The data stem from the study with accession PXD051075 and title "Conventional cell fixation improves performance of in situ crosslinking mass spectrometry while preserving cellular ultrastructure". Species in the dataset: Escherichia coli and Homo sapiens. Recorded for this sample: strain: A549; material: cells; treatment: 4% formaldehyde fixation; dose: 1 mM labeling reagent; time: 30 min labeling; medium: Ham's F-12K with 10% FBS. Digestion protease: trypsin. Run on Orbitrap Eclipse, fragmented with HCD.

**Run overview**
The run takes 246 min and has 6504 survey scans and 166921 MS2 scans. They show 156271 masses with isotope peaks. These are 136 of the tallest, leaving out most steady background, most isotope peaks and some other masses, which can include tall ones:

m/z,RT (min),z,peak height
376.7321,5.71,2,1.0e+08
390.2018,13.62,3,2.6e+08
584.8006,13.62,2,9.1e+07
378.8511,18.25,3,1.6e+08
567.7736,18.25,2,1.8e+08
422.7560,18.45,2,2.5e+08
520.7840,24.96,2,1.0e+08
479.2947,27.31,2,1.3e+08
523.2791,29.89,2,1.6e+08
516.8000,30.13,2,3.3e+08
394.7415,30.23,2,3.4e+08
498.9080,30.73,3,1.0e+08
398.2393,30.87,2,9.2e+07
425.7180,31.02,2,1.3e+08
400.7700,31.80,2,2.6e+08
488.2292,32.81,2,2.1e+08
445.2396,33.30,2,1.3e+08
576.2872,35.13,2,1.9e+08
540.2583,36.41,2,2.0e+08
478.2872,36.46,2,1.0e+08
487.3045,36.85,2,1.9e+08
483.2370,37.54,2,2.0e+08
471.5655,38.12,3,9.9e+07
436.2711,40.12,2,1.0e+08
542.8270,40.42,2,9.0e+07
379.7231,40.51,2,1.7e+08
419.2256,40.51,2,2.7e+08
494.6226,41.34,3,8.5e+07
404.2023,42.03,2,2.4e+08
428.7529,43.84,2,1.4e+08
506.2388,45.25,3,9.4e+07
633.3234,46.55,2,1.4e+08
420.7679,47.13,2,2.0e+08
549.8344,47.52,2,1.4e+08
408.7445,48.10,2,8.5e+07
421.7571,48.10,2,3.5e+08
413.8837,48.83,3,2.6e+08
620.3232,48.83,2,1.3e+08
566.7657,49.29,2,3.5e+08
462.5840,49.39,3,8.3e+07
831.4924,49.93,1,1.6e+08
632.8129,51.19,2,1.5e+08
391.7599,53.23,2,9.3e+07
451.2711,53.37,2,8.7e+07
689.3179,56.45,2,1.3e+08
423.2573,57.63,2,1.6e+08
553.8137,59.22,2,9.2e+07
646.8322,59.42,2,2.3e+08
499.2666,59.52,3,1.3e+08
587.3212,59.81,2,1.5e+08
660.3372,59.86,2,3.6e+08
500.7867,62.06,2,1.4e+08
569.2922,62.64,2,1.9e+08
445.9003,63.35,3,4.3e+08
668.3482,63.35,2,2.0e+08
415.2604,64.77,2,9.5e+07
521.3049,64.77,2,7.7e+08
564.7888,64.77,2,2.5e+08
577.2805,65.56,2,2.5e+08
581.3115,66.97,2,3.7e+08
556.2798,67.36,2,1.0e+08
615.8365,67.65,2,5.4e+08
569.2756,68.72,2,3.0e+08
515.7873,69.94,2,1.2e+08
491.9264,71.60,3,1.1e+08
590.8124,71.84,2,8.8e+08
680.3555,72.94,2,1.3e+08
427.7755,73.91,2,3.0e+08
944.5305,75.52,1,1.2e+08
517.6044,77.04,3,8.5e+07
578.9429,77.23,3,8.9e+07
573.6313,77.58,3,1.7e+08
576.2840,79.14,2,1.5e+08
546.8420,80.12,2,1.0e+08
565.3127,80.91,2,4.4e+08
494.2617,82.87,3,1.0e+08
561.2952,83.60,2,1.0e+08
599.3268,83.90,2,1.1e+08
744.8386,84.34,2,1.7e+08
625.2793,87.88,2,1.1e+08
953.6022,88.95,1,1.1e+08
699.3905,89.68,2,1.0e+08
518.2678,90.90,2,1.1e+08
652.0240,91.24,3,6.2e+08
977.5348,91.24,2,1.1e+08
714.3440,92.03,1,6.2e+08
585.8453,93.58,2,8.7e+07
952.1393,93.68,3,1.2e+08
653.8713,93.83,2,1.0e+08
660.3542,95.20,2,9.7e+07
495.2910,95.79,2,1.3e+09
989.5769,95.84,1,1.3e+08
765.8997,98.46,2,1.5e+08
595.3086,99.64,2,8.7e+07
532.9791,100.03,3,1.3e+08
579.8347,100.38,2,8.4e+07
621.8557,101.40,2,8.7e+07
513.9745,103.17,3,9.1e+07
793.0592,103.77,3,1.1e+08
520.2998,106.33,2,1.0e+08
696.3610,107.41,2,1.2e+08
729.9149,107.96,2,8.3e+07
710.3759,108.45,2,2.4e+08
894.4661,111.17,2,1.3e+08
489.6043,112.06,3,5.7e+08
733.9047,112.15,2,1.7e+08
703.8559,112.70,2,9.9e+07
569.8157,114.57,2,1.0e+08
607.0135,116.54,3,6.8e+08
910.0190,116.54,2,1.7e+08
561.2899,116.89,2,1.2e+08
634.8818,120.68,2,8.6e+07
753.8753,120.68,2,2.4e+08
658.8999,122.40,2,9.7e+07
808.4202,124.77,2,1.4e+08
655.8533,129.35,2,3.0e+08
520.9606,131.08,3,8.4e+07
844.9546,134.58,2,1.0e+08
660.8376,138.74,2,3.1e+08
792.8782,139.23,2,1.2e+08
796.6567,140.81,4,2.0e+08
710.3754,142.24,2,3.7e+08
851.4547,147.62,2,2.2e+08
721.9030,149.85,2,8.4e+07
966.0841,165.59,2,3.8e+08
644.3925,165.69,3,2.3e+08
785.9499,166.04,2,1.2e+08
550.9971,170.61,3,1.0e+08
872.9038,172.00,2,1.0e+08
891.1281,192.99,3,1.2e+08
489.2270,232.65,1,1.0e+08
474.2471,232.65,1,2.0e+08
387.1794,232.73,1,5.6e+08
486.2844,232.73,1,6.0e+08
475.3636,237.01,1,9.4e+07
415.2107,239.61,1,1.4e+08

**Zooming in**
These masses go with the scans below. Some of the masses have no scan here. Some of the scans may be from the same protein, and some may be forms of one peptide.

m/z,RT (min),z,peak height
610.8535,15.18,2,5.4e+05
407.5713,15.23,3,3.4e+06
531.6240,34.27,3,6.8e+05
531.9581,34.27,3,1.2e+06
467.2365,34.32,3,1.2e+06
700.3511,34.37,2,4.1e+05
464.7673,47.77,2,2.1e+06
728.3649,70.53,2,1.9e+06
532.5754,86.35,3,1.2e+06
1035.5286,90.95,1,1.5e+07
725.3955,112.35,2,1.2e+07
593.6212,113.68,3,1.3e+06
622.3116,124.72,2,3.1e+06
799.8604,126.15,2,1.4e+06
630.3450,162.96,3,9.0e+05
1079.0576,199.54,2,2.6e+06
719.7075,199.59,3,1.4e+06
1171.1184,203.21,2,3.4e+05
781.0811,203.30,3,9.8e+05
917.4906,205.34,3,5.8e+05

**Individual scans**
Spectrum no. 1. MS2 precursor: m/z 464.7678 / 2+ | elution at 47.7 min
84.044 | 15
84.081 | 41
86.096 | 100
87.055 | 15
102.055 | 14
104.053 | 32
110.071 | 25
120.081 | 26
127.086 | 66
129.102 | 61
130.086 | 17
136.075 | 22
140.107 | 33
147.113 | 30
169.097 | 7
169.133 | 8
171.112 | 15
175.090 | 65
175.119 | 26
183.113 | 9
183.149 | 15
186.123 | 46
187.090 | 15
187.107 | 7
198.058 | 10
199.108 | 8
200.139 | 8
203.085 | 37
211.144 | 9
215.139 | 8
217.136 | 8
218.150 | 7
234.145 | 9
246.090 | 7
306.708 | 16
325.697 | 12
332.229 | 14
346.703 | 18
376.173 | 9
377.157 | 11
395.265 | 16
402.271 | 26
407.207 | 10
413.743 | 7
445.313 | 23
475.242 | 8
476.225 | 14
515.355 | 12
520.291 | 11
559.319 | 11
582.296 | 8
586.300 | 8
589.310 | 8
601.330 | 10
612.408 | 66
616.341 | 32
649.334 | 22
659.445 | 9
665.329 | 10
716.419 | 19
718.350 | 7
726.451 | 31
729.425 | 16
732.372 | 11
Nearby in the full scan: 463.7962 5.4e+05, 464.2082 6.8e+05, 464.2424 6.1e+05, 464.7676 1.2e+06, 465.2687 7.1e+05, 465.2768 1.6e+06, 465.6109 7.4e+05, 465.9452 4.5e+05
Proposed sequence: AMNPLK[+56.0262]AK (prob. 0.90)
Ions assigned: 84.08 imm K-NH3, 86.10 imm L/I, 87.06 imm N, 104.05 imm M, 129.10 y1-H2O, 130.09 y1-NH3, 147.11 y1, 175.09 a2, 200.14 y2-H2O, 203.09 b2, 218.15 y2, 306.71 y5^2, 395.27 internal-PLK[+56.0262], 402.27 y3, 515.36 y4, 612.41 y5, 726.45 y6

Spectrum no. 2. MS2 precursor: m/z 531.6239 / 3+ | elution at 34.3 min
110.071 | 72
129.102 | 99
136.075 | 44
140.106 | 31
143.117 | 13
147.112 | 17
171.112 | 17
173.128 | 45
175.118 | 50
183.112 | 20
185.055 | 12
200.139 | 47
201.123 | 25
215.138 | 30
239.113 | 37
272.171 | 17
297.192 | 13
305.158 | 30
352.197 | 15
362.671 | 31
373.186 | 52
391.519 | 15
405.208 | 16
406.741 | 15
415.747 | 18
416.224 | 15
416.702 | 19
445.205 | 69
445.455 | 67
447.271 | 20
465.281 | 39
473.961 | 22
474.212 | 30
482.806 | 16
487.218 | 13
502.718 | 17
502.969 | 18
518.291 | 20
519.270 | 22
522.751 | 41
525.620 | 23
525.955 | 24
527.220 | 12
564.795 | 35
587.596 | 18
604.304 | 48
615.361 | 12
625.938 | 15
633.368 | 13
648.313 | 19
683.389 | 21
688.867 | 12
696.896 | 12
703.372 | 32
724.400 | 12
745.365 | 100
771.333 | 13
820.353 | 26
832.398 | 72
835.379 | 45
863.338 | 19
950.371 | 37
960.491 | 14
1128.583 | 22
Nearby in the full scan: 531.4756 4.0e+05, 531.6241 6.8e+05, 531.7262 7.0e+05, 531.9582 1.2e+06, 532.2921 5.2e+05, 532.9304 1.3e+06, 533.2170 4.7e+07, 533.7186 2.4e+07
Proposed sequence: HTIIPAKSPEK[+56.0262]C[+57.0215]R (prob. 0.90)
Ions assigned: 110.07 imm H, 175.12 y1, 239.11 b2, 297.19 internal-PAK, 352.20 b3, 373.19 y5^2, 415.75 b8-H2O^2, 416.70 y6^2, 447.27 b4-H2O, 465.28 b4, 519.27 y3, 525.62 parent-H2O^3, 525.96 parent-H2O^3 isotope, 564.80 y9^2, 615.36 b6-H2O, 633.37 b6, 648.31 y4, 745.37 y5, 832.40 y6, 960.49 y7, 1128.58 y9

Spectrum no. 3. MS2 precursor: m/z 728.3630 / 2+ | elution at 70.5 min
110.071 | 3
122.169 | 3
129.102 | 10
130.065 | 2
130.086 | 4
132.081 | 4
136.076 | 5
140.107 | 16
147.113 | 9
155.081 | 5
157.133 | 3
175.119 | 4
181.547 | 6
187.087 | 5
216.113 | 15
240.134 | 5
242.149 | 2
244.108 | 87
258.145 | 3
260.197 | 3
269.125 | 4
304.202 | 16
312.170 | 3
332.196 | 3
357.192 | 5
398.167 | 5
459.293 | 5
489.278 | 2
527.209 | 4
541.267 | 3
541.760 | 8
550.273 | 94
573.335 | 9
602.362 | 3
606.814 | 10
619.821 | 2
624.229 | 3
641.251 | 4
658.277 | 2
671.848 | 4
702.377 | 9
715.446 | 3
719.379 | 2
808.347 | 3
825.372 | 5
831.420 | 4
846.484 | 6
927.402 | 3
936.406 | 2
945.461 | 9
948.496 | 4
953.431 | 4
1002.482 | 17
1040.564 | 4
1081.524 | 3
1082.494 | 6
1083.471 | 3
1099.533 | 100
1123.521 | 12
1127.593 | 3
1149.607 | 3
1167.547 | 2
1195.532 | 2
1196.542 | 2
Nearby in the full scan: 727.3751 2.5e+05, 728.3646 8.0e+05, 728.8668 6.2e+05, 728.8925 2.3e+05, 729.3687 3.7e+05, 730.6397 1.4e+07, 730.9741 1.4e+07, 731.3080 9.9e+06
Proposed sequence: GWIPGNEENK[+56.0262]QK (prob. 0.90)
Ions assigned: 129.10 y1-H2O, 130.09 y1-NH3, 147.11 y1, 155.08 internal-PG, 216.11 a2, 244.11 b2, 258.15 y2-NH3, 269.13 internal-PGN, 357.19 b3, 398.17 internal-PGNE, 459.29 y3, 527.21 internal-PGNEE, 541.27 y9-H2O^2, 541.76 y9-NH3^2, 550.27 y9^2, 573.34 y4, 606.81 y10^2, 641.25 internal-PGNEEN, 702.38 y5, 831.42 y6, 945.46 y7, 1002.48 y8, 1081.52 y9-H2O, 1099.53 y9

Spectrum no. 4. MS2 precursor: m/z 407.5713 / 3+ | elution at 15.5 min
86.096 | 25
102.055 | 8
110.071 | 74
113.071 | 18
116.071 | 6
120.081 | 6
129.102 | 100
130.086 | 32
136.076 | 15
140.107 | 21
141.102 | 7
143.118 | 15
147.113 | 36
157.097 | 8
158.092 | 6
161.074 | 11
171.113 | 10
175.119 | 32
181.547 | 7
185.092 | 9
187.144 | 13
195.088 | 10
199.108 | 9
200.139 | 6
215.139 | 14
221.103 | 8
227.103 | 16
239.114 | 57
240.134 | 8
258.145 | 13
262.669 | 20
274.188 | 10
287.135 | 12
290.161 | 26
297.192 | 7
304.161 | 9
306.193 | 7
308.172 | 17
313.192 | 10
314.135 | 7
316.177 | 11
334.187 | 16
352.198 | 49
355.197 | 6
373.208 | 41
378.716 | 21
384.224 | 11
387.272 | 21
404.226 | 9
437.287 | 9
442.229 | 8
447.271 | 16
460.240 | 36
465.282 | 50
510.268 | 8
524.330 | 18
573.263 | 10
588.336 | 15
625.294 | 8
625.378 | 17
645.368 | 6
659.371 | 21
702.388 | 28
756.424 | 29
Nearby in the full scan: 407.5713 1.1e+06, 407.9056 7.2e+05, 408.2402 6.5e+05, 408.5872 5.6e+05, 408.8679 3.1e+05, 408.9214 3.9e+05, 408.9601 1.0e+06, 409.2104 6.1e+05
Against scan 2, this peptide measures about 372.16 Da lighter. The peaks in common include that scan's b2, b3 and b4. Shifted by that mass: that scan's y3 to 147.11 (y1 here), y5 to 373.21 (y3 here), y6 to 460.24 (y4 here), y7 to 588.34 (y5 here), y9 to 756.42 (y7 here).
Proposed sequence: HTIIPAKSPEK (prob. 0.99)
Ions assigned: 86.10 imm L/I, 102.06 imm E, 110.07 imm H, 129.10 y1-H2O, 130.09 y1-NH3, 147.11 y1, 157.10 internal-SP-CO, 185.09 internal-SP, 187.14 internal-TI-CO, 199.11 internal-PE-CO, 200.14 internal-AK, 215.14 internal-TI, 221.10 b2-H2O, 227.10 internal-PE, 239.11 b2, 258.15 y2-H2O, 297.19 internal-PAK, 314.14 internal-SPE, 334.19 b3-H2O, 352.20 b3, 355.20 y3-H2O, 373.21 y3, 378.72 y7^2, 384.22 internal-PAKS, 437.29 a4, 442.23 y4-H2O, 447.27 b4-H2O, 460.24 y4, 465.28 b4, 588.34 y5, 659.37 y6, 756.42 y7

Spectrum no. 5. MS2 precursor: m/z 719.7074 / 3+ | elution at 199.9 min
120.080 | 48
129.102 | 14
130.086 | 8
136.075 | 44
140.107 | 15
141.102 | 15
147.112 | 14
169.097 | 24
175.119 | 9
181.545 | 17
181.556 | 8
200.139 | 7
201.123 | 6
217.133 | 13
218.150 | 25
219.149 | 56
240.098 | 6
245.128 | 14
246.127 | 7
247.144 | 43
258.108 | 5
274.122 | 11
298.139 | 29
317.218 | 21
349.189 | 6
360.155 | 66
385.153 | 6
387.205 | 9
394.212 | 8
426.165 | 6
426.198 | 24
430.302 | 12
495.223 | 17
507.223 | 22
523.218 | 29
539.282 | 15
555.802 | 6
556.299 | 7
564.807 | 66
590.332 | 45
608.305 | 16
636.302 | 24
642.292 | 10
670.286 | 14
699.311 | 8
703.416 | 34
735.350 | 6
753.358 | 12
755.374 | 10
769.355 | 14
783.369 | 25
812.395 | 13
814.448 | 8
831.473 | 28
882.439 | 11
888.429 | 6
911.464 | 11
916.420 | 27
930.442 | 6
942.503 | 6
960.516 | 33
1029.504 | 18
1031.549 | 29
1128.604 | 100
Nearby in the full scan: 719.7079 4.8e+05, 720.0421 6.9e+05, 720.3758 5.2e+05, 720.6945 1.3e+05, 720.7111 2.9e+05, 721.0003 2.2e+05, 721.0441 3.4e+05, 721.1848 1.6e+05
Proposed sequence: FVFPFDYLPAEQLC[+57.0215]IVAK (prob. 0.99)
Ions assigned: 120.08 imm F, 129.10 y1-H2O, 130.09 y1-NH3, 136.08 imm Y, 141.10 internal-PA-CO, 147.11 y1, 169.10 internal-PA, 200.14 y2-H2O, 201.12 y2-NH3, 217.13 internal-FP-CO, 218.15 y2, 219.15 a2, 240.10 internal-EQ-H2O, 245.13 internal-FP, 246.13 internal-LC[+57.0215]-CO, 247.14 b2, 258.11 internal-EQ, 274.12 internal-LC[+57.0215], 298.14 internal-PAE, 317.22 y3, 360.16 internal-PFD, 387.21 internal-LC[+57.0215]I, 394.21 b3, 426.17 internal-FDY, 426.20 internal-PAEQ, 430.30 y4, 507.22 internal-FPFD, 523.22 internal-PFDY, 539.28 internal-PAEQL, 555.80 y10-H2O^2, 556.30 y10-H2O^2 isotope, 564.81 y10^2, 590.33 y5, 636.30 internal-PFDYL, 699.31 internal-PAEQLC[+57.0215], 703.42 y6, 735.35 b6-H2O, 753.36 b6, 814.45 y7-NH3, 831.47 y7, 888.43 a7, 916.42 b7, 942.50 y8-H2O, 960.52 y8, 1029.50 b8, 1031.55 y9, 1128.60 y10

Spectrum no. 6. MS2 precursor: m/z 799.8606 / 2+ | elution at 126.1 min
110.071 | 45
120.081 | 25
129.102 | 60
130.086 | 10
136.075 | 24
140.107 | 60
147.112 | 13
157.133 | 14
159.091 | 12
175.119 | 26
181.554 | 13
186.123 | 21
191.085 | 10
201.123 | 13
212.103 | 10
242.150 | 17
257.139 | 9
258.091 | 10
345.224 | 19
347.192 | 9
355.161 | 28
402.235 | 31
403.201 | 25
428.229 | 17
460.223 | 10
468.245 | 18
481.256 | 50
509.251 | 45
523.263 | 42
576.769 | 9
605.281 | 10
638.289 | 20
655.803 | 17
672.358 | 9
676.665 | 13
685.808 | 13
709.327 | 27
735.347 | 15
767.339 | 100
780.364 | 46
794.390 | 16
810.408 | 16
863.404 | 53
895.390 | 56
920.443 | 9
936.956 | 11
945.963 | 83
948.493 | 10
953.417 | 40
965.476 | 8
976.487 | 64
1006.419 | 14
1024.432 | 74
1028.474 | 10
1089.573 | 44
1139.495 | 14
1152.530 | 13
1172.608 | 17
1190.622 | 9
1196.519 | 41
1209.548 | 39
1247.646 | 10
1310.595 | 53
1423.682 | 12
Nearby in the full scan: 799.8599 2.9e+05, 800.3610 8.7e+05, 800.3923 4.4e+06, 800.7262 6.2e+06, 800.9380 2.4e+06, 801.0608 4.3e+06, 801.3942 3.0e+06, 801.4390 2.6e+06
Proposed sequence: SMK[+56.0262]GWWPC[+57.0215]YAEK (prob. 0.90)
Ions assigned: 129.10 y1-H2O, 130.09 y1-NH3, 136.08 imm Y, 147.11 y1, 159.09 imm W, 191.09 a2, 347.19 y3, 403.20 b3, 460.22 b4, 767.34 y6, 953.42 y7, 1139.50 y8, 1196.52 y9

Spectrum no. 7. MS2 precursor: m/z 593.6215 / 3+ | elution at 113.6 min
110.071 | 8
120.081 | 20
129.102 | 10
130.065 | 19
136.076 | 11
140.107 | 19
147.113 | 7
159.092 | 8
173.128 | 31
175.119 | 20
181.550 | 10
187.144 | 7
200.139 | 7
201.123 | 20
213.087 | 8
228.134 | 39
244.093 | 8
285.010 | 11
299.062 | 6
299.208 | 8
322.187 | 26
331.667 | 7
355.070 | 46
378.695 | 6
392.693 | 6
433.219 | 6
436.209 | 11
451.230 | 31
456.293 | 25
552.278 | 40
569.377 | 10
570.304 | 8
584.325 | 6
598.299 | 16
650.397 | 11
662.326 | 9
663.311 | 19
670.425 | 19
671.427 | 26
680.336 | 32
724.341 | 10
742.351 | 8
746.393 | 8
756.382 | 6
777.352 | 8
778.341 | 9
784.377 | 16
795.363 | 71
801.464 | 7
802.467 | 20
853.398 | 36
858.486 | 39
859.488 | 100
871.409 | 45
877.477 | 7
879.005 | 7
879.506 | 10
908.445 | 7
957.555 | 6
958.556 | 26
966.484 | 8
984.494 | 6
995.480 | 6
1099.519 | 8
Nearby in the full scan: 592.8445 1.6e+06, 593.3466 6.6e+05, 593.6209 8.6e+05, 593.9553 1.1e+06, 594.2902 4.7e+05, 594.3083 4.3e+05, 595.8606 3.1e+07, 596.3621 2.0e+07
Proposed sequence: K[+56.0262]EHFWSIDQTEFR (prob. 0.90)
Ions assigned: 110.07 imm H, 120.08 imm F, 159.09 imm W, 173.13 internal-SI-CO, 175.12 y1, 201.12 internal-SI, 244.09 internal-DQ, 322.19 y2, 331.67 y5-H2O^2, 392.69 b5^2, 433.22 b3-H2O, 436.21 b6^2, 451.23 b3, 552.28 y4, 570.30 a4, 598.30 b4, 662.33 y5-H2O, 663.31 y5-NH3, 680.34 y5, 724.34 y11-H2O^2, 756.38 a5, 777.35 y6-H2O, 778.34 y6-NH3, 784.38 b5, 795.36 y6, 853.40 b6-H2O, 871.41 b6, 908.45 y7, 966.48 b7-H2O, 984.49 b7, 995.48 y8, 1099.52 b8

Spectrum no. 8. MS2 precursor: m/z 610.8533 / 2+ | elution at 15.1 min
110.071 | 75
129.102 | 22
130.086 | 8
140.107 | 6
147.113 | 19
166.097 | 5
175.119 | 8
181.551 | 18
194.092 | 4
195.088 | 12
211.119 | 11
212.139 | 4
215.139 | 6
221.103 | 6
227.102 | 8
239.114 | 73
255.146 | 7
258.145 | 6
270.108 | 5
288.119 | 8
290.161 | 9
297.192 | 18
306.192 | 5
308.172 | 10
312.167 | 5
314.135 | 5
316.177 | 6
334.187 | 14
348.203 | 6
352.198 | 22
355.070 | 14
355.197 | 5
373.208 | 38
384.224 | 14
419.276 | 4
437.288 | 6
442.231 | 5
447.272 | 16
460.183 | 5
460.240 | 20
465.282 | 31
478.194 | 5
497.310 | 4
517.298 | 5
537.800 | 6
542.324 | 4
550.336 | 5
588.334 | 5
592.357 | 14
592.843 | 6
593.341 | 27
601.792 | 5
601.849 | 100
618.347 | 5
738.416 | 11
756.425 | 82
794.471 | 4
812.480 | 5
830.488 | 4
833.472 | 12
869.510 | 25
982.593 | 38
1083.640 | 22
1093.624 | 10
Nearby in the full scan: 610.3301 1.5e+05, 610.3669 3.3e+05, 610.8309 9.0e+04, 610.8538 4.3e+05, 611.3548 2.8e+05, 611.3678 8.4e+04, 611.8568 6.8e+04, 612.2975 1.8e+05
The same neutral mass as scan 4, in a different charge state and at about the same time. Recurring here: scan 4's b2, b3, b4, y1, y3, y4, y5 and y7.
Proposed sequence: HTIIPAKSPEK (prob. 0.99)
Ions assigned: 110.07 imm H, 129.10 y1-H2O, 130.09 y1-NH3, 147.11 y1, 211.12 a2, 215.14 internal-TI, 221.10 b2-H2O, 227.10 internal-PE, 239.11 b2, 258.15 y2-H2O, 297.19 internal-PAK, 314.14 internal-SPE, 334.19 b3-H2O, 352.20 b3, 355.20 y3-H2O, 373.21 y3, 384.22 internal-PAKS, 437.29 a4, 442.23 y4-H2O, 447.27 b4-H2O, 460.24 y4, 465.28 b4, 537.80 b10^2, 542.32 y10^2, 588.33 y5, 601.85 parent-H2O^2, 738.42 y7-H2O, 756.43 y7, 830.49 b8-H2O, 869.51 y8, 982.59 y9, 1083.64 y10

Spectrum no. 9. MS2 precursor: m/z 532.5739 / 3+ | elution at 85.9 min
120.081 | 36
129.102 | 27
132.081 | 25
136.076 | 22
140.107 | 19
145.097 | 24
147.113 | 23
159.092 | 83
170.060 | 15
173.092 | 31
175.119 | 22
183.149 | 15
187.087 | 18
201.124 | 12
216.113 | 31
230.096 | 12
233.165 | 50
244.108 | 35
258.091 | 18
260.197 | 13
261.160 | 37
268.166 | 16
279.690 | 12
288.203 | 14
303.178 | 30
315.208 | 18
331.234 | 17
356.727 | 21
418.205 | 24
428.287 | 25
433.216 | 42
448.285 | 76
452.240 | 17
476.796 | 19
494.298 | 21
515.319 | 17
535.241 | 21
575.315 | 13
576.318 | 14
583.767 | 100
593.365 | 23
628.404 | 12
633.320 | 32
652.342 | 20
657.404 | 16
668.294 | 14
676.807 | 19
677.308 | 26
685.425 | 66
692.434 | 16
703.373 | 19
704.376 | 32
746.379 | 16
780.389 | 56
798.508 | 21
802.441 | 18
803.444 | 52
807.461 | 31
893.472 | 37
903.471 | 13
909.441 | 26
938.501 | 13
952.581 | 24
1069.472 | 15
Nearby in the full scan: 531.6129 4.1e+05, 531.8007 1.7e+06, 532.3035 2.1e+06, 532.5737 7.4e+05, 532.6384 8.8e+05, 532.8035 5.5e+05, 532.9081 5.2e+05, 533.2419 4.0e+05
Proposed sequence: GWWPC[+57.0215]YAEKDGAR (prob. 0.99)
Ions assigned: 136.08 imm Y, 159.09 imm W, 175.12 y1, 216.11 a2, 244.11 b2, 303.18 y3, 418.21 y4, 535.24 y9^2, 583.77 y10^2, 668.29 y11-NH3^2, 676.81 y11^2, 677.31 y11^2 isotope, 746.38 y7, 909.44 y8, 1069.47 y9
Probable second peptide in the scan: RKTVTAMDVVYALK (3+), giving 147.11 y1, 260.20 y2, 331.23 y3, 494.30 y4, 593.37 y5, 657.40 b6, 692.43 y6, 807.46 y7, 903.47 b8, 938.50 y8

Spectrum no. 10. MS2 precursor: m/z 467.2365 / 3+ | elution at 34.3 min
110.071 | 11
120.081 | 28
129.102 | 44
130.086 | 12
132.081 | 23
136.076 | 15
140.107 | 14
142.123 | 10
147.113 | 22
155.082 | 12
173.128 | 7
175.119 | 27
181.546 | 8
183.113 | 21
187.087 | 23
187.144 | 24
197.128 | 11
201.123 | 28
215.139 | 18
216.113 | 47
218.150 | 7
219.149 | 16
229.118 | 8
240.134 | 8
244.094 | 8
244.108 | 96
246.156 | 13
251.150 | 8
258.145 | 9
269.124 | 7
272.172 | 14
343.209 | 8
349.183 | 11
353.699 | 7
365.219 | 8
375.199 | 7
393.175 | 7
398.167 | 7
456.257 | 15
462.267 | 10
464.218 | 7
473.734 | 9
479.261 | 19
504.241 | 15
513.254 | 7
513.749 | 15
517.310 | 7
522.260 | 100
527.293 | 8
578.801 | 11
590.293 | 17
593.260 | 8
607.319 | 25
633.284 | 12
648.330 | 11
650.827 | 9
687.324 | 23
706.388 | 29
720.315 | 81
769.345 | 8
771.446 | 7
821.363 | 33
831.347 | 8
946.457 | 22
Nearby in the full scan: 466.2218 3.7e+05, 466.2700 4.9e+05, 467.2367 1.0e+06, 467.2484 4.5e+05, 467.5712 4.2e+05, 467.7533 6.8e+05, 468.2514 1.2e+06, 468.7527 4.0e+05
Compared with scan 3, the neutral mass is about 56.02 Da lighter. The peaks in common include scan 3's b2 and y1. Shifted by that mass, divided by the ion's charge: scan 3's y4 to 517.31, y8 to 946.46, y9^2 to 522.26, y10^2 to 578.80.
Proposed sequence: GWIPGNEENKQK (prob. 0.90)
Ions assigned: 129.10 y1-H2O, 130.09 y1-NH3, 147.11 y1, 216.11 a2, 244.11 b2, 258.15 y2-NH3, 269.12 internal-PGN, 398.17 internal-PGNE, 473.73 y8^2, 513.25 y9-H2O^2, 513.75 y9-NH3^2, 517.31 y4, 522.26 y9^2, 578.80 y10^2, 946.46 y8

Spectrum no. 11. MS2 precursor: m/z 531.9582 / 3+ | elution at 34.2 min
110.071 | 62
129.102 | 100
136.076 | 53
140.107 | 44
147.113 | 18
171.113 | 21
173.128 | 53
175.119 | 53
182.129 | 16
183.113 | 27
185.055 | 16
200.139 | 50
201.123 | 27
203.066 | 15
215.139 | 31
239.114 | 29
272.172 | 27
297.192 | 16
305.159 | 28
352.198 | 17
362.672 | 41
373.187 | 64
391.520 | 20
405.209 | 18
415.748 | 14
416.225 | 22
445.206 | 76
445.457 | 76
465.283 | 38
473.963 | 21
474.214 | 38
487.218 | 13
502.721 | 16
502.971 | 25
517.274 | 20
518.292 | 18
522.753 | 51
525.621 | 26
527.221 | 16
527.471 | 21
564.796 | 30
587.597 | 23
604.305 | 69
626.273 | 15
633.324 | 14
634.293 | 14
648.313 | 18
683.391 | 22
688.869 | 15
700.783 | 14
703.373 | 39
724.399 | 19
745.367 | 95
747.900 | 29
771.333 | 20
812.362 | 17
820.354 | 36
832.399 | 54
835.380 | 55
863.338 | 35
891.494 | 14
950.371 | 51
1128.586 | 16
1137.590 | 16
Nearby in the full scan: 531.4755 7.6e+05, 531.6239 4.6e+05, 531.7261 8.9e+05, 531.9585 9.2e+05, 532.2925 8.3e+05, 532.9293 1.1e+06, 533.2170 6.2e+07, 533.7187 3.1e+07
Proposed sequence: HTIIPAKSPEK[+56.0262]C[+57.0215]R with an M+1 precursor (prob. 0.90)
Ions assigned: 110.07 imm H, 175.12 y1, 239.11 b2, 297.19 internal-PAK, 352.20 b3, 373.19 y5^2, 415.75 b8-H2O^2, 465.28 b4, 525.62 parent-H2O^3, 564.80 y9^2, 648.31 y4, 745.37 y5, 832.40 y6, 1128.59 y9

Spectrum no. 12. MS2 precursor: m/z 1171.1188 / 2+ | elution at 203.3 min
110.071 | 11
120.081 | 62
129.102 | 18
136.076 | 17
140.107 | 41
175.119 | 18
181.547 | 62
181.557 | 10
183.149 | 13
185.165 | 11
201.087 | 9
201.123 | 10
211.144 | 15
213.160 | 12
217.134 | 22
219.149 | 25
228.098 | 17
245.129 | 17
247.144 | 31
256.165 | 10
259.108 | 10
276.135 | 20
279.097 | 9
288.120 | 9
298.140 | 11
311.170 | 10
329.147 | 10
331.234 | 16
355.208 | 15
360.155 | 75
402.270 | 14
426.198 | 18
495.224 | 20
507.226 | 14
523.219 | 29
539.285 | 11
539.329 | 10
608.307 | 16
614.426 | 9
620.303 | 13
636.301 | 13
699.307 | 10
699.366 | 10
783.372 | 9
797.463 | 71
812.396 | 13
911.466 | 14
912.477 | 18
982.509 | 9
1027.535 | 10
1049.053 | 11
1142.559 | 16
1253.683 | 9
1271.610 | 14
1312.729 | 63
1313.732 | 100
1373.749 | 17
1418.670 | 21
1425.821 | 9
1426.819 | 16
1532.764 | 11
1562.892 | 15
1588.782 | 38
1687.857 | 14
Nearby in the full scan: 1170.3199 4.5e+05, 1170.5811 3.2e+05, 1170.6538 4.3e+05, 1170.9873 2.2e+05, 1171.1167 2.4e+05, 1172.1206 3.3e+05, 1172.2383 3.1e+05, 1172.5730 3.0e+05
Proposed sequence: FVFPFDYLPAEQLC[+57.0215]IVAKK[+56.0262] (prob. 0.30) / FVFPFDYLPAEQLC[+57.0215]IVAK[+56.0262]K (prob. 0.10) / another sequence or form (prob. 0.60)
The site of the modification is ambiguous.
Ions assigned for the first candidate: 120.08 imm F, 136.08 imm Y, 219.15 a2, 247.14 b2, 331.23 y2, 402.27 y3, 614.43 y5, 1312.73 y11, 1313.73 y11 isotope, 1425.82 y12, 1426.82 y12 isotope

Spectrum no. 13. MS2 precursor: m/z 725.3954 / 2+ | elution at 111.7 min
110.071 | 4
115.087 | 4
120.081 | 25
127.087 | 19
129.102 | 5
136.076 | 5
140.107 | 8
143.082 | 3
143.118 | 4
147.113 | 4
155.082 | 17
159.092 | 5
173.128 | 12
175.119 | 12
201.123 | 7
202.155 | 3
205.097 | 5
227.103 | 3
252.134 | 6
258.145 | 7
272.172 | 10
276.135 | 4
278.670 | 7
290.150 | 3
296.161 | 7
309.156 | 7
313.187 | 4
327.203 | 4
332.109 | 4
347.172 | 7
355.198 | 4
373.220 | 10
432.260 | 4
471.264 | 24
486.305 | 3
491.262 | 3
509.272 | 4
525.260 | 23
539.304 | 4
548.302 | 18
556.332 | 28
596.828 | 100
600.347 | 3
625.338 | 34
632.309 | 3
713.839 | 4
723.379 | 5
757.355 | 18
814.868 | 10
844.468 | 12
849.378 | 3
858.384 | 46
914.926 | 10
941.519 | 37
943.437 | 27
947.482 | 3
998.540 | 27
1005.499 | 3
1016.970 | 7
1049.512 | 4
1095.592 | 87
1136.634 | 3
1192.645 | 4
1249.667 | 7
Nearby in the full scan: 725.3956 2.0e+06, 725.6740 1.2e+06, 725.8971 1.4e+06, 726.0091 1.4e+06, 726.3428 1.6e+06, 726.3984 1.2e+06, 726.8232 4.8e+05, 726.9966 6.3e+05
Proposed sequence: SLGPPGPPFNITPR (prob. 0.99)
Ions assigned: 120.08 imm F, 127.09 internal-GP-CO, 155.08 internal-GP, 173.13 a2, 175.12 y1, 201.12 b2, 252.13 internal-GPP, 258.15 b3, 272.17 y2, 309.16 internal-GPPG, 327.20 a4, 355.20 b4, 373.22 y3, 471.26 y8^2, 486.31 y4, 491.26 b6-H2O, 509.27 b6, 548.30 y10^2, 596.83 y11^2, 600.35 y5, 625.34 y12^2, 844.47 y7, 941.52 y8, 998.54 y9, 1095.59 y10, 1192.65 y11, 1249.67 y12
Probable second peptide in the scan: AAFGISDSYVDGSSFDPQRR (3+), giving 143.08 b2, 290.15 b3, 347.17 b4, 556.33 y4, 1049.51 y9

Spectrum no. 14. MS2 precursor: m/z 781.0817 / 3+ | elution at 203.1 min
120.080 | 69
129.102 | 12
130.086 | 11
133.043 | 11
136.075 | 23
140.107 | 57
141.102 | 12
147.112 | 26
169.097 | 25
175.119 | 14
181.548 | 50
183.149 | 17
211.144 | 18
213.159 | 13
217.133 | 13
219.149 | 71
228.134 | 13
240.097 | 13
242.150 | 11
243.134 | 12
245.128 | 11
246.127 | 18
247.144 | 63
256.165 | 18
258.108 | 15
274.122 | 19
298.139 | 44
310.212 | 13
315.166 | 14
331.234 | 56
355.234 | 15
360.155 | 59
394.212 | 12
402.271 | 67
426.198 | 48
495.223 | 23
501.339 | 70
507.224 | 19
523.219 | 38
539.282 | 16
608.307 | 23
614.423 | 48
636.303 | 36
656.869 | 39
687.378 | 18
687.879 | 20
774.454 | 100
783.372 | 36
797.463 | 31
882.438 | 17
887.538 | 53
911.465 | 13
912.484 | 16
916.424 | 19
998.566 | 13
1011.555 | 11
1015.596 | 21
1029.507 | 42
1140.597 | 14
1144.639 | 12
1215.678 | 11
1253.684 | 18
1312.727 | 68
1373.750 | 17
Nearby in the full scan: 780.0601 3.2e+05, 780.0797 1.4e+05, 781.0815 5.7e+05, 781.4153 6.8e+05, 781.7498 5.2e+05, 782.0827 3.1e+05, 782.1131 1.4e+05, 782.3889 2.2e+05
Relative to scan 5, this peptide measures about 184.12 Da heavier. The peaks in common include that scan's b2, b3, b7, b8 and y1. Moved by the same mass: scan 5's y2 to 402.27 (y3 here), y3 to 501.34 (y4 here), y4 to 614.42 (y5 here), y5 to 774.45 (y6 here), y6 to 887.54 (y7 here).
Proposed sequence: FVFPFDYLPAEQLC[+57.0215]IVAK[+56.0262]K (prob. 0.90)
Ions assigned: 120.08 imm F, 129.10 y1-H2O, 130.09 y1-NH3, 133.04 imm C(cam), 136.08 imm Y, 141.10 internal-PA-CO, 147.11 y1, 169.10 internal-PA, 183.15 internal-LP-CO, 211.14 internal-LP, 213.16 internal-IV, 217.13 internal-FP-CO, 219.15 a2, 240.10 internal-EQ-H2O, 242.15 internal-QL, 245.13 internal-FP, 246.13 internal-LC[+57.0215]-CO, 247.14 b2, 256.17 internal-AK[+56.0262], 258.11 internal-EQ, 274.12 internal-LC[+57.0215], 298.14 internal-PAE, 331.23 y2, 355.23 internal-VAK[+56.0262], 360.16 internal-PFD, 394.21 b3, 402.27 y3, 426.20 internal-PAEQ, 501.34 y4, 507.22 internal-FPFD, 523.22 internal-PFDY, 539.28 internal-PAEQL, 614.42 y5, 636.30 internal-PFDYL, 656.87 y11^2, 774.45 y6, 887.54 y7, 916.42 b7, 998.57 y8-NH3, 1015.60 y8, 1029.51 b8, 1144.64 y9, 1215.68 y10, 1312.73 y11

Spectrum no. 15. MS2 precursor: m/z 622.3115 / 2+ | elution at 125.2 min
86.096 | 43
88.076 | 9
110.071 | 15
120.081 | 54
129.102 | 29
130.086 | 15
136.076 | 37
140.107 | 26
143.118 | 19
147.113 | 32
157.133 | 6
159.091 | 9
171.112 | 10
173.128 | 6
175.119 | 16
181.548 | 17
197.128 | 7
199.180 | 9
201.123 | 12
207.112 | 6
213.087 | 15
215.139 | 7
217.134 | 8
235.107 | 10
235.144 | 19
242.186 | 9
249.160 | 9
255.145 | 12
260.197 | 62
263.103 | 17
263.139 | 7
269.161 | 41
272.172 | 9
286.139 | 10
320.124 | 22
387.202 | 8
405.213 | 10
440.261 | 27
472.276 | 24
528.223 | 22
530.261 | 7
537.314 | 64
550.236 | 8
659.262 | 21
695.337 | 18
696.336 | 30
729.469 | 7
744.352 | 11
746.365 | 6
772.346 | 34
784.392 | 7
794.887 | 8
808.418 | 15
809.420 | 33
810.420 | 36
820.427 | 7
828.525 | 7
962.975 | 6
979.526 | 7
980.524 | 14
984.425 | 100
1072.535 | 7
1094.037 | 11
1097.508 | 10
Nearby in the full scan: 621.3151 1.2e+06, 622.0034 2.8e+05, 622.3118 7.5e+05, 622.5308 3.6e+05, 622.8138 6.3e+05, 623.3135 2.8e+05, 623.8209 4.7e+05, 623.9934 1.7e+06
Proposed sequence: C[+39.9949]RLDMIPDLK (prob. 0.70) / another sequence or form (prob. 0.30)
Ions assigned: 86.10 imm L/I, 129.10 y1-H2O, 130.09 y1-NH3, 147.11 y1, 242.19 y2-H2O, 260.20 y2, 472.28 y4, 528.22 b4, 659.26 b5, 744.35 a6, 772.35 b6, 984.43 b8, 1097.51 b9

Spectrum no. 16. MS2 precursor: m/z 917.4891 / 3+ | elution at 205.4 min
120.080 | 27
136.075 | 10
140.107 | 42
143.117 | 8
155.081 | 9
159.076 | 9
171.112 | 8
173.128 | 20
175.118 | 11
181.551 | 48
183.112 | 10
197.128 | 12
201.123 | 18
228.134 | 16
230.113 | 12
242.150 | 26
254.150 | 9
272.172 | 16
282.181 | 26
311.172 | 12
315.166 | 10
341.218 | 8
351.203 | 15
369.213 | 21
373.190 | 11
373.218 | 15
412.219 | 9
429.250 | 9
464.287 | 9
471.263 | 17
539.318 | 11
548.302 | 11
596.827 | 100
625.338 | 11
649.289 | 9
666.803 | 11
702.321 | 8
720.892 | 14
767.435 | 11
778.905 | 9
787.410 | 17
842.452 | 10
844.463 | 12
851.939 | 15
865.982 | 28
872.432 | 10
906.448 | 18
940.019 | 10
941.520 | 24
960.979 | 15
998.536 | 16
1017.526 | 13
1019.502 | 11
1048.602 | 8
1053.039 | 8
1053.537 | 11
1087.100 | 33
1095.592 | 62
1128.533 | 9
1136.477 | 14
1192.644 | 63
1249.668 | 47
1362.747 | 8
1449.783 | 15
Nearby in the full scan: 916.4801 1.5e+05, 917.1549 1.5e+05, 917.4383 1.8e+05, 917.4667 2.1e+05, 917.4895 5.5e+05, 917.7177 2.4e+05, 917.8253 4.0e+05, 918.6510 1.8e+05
Proposed sequence: LQMWVDVFPK[+56.0262]SLGPPGPPFNITPR with an M+1 precursor (prob. 0.90)
Ions assigned: 120.08 imm F, 143.12 internal-LG-CO, 155.08 internal-GP, 171.11 internal-LG, 173.13 internal-SL-CO, 175.12 y1, 183.11 internal-SL-H2O, 201.12 internal-SL, 228.13 internal-NI, 242.15 b2, 272.17 y2, 282.18 internal-PK[+56.0262], 351.20 internal-PK[+56.0262]S-H2O, 369.21 internal-PK[+56.0262]S, 373.19 b3, 373.22 y3, 429.25 internal-FPK[+56.0262], 471.26 y8^2, 539.32 internal-PK[+56.0262]SLG, 548.30 y10^2, 596.83 y11^2, 625.34 y12^2, 844.46 y7, 865.98 y16^2, 872.43 b7, 941.52 y8, 998.54 y9, 1019.50 b8, 1087.10 y20-H2O^2, 1095.59 y10, 1192.64 y11, 1249.67 y12, 1362.75 y13, 1449.78 y14

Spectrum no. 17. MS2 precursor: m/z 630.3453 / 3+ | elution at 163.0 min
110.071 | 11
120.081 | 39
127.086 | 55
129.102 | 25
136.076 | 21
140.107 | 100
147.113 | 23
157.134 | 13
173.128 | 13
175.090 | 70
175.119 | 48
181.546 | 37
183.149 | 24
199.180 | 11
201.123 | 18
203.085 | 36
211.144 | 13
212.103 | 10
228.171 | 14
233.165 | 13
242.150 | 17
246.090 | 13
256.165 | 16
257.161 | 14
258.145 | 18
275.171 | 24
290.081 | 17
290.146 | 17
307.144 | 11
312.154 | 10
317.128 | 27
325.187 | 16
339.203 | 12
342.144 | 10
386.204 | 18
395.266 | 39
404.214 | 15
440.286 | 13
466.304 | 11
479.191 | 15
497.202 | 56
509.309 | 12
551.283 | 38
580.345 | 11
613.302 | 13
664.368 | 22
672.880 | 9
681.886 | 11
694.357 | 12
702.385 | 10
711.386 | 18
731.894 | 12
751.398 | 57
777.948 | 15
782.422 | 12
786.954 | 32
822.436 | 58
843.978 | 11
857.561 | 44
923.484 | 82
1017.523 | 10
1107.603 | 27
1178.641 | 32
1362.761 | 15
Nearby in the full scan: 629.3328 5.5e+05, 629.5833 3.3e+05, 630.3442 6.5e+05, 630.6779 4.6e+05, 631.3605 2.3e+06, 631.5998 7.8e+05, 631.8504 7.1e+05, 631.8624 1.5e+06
Against scan 1, the neutral mass is about 960.49 Da heavier. Shared peaks include scan 1's b2 and y1. Shifted by that mass, divided by the ion's charge: scan 1's y2 to 1178.64 (y10 here), y3 to 1362.76 (y11 here), y5^2 to 786.95 (y13^2 here).
Proposed sequence: AMNPLK[+56.0262]AK[+56.0262]TASLFEQK (prob. 0.90)
Ions assigned: 120.08 imm F, 129.10 y1-H2O, 147.11 y1, 173.13 internal-SL-CO, 175.09 a2, 183.15 internal-PL-CO, 201.12 internal-SL, 203.09 b2, 211.14 internal-PL, 212.10 internal-NP, 228.17 internal-K[+56.0262]A-CO, 246.09 internal-MN, 256.17 internal-K[+56.0262]A, 257.16 y2-H2O, 258.15 y2-NH3, 275.17 y2, 317.13 b3, 325.19 internal-NPL, 386.20 y3-H2O, 395.27 internal-PLK[+56.0262], 404.21 y3, 440.29 internal-K[+56.0262]AK[+56.0262], 466.30 internal-PLK[+56.0262]A, 509.31 internal-NPLK[+56.0262], 551.28 y4, 664.37 y5, 672.88 y11-H2O^2, 681.89 y11^2, 694.36 b6-NH3, 711.39 b6, 751.40 y6, 777.95 y13-H2O^2, 782.42 b7, 786.95 y13^2, 822.44 y7, 843.98 y14^2, 923.48 y8, 1107.60 y9, 1178.64 y10, 1362.76 y11

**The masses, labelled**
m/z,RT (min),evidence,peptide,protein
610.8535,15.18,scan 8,HTIIPAKSPEK,MYOF
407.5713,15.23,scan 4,HTIIPAKSPEK,MYOF
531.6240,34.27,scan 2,HTIIPAKSPEK[+56.0262]C[+57.0215]R,MYOF
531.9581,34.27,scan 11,HTIIPAKSPEK[+56.0262]C[+57.0215]R with an M+1 precursor,MYOF
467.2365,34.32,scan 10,GWIPGNEENKQK,MYOF
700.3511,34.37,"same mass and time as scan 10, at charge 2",GWIPGNEENKQK,MYOF
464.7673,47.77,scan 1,AMNPLK[+56.0262]AK,MYOF
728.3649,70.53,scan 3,GWIPGNEENK[+56.0262]QK,MYOF
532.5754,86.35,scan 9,GWWPC[+57.0215]YAEKDGAR,MYOF
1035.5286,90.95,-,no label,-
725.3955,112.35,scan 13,SLGPPGPPFNITPR,MYOF
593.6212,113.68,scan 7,K[+56.0262]EHFWSIDQTEFR,MYOF
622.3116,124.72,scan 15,C[+39.9949]RLDMIPDLK (uncertain),"MYOF, if the peptide is right"
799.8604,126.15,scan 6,SMK[+56.0262]GWWPC[+57.0215]YAEK,MYOF
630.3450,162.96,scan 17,AMNPLK[+56.0262]AK[+56.0262]TASLFEQK,MYOF
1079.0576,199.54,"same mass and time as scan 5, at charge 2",FVFPFDYLPAEQLC[+57.0215]IVAK,MYOF
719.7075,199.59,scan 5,FVFPFDYLPAEQLC[+57.0215]IVAK,MYOF
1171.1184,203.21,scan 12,FVFPFDYLPAEQLC[+57.0215]IVAKK[+56.0262] (only a guess),"MYOF, if the peptide is right"
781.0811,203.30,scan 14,FVFPFDYLPAEQLC[+57.0215]IVAK[+56.0262]K,MYOF
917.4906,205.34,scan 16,LQMWVDVFPK[+56.0262]SLGPPGPPFNITPR with an M+1 precursor,MYOF

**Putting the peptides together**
- Scans 1, 2, 3, 4, 5, 6, 7, 8, 9, 10, 11, 13, 14, 16 and 17: 12 peptides of Myoferlin (MYOF, Q9NZM1). These scans cover residues 1760-1783, 1819-1830, 1848-1878, 1908-1920 and 1929-1960 of its 2061 residues. Scans 12 and 15 may belong here too.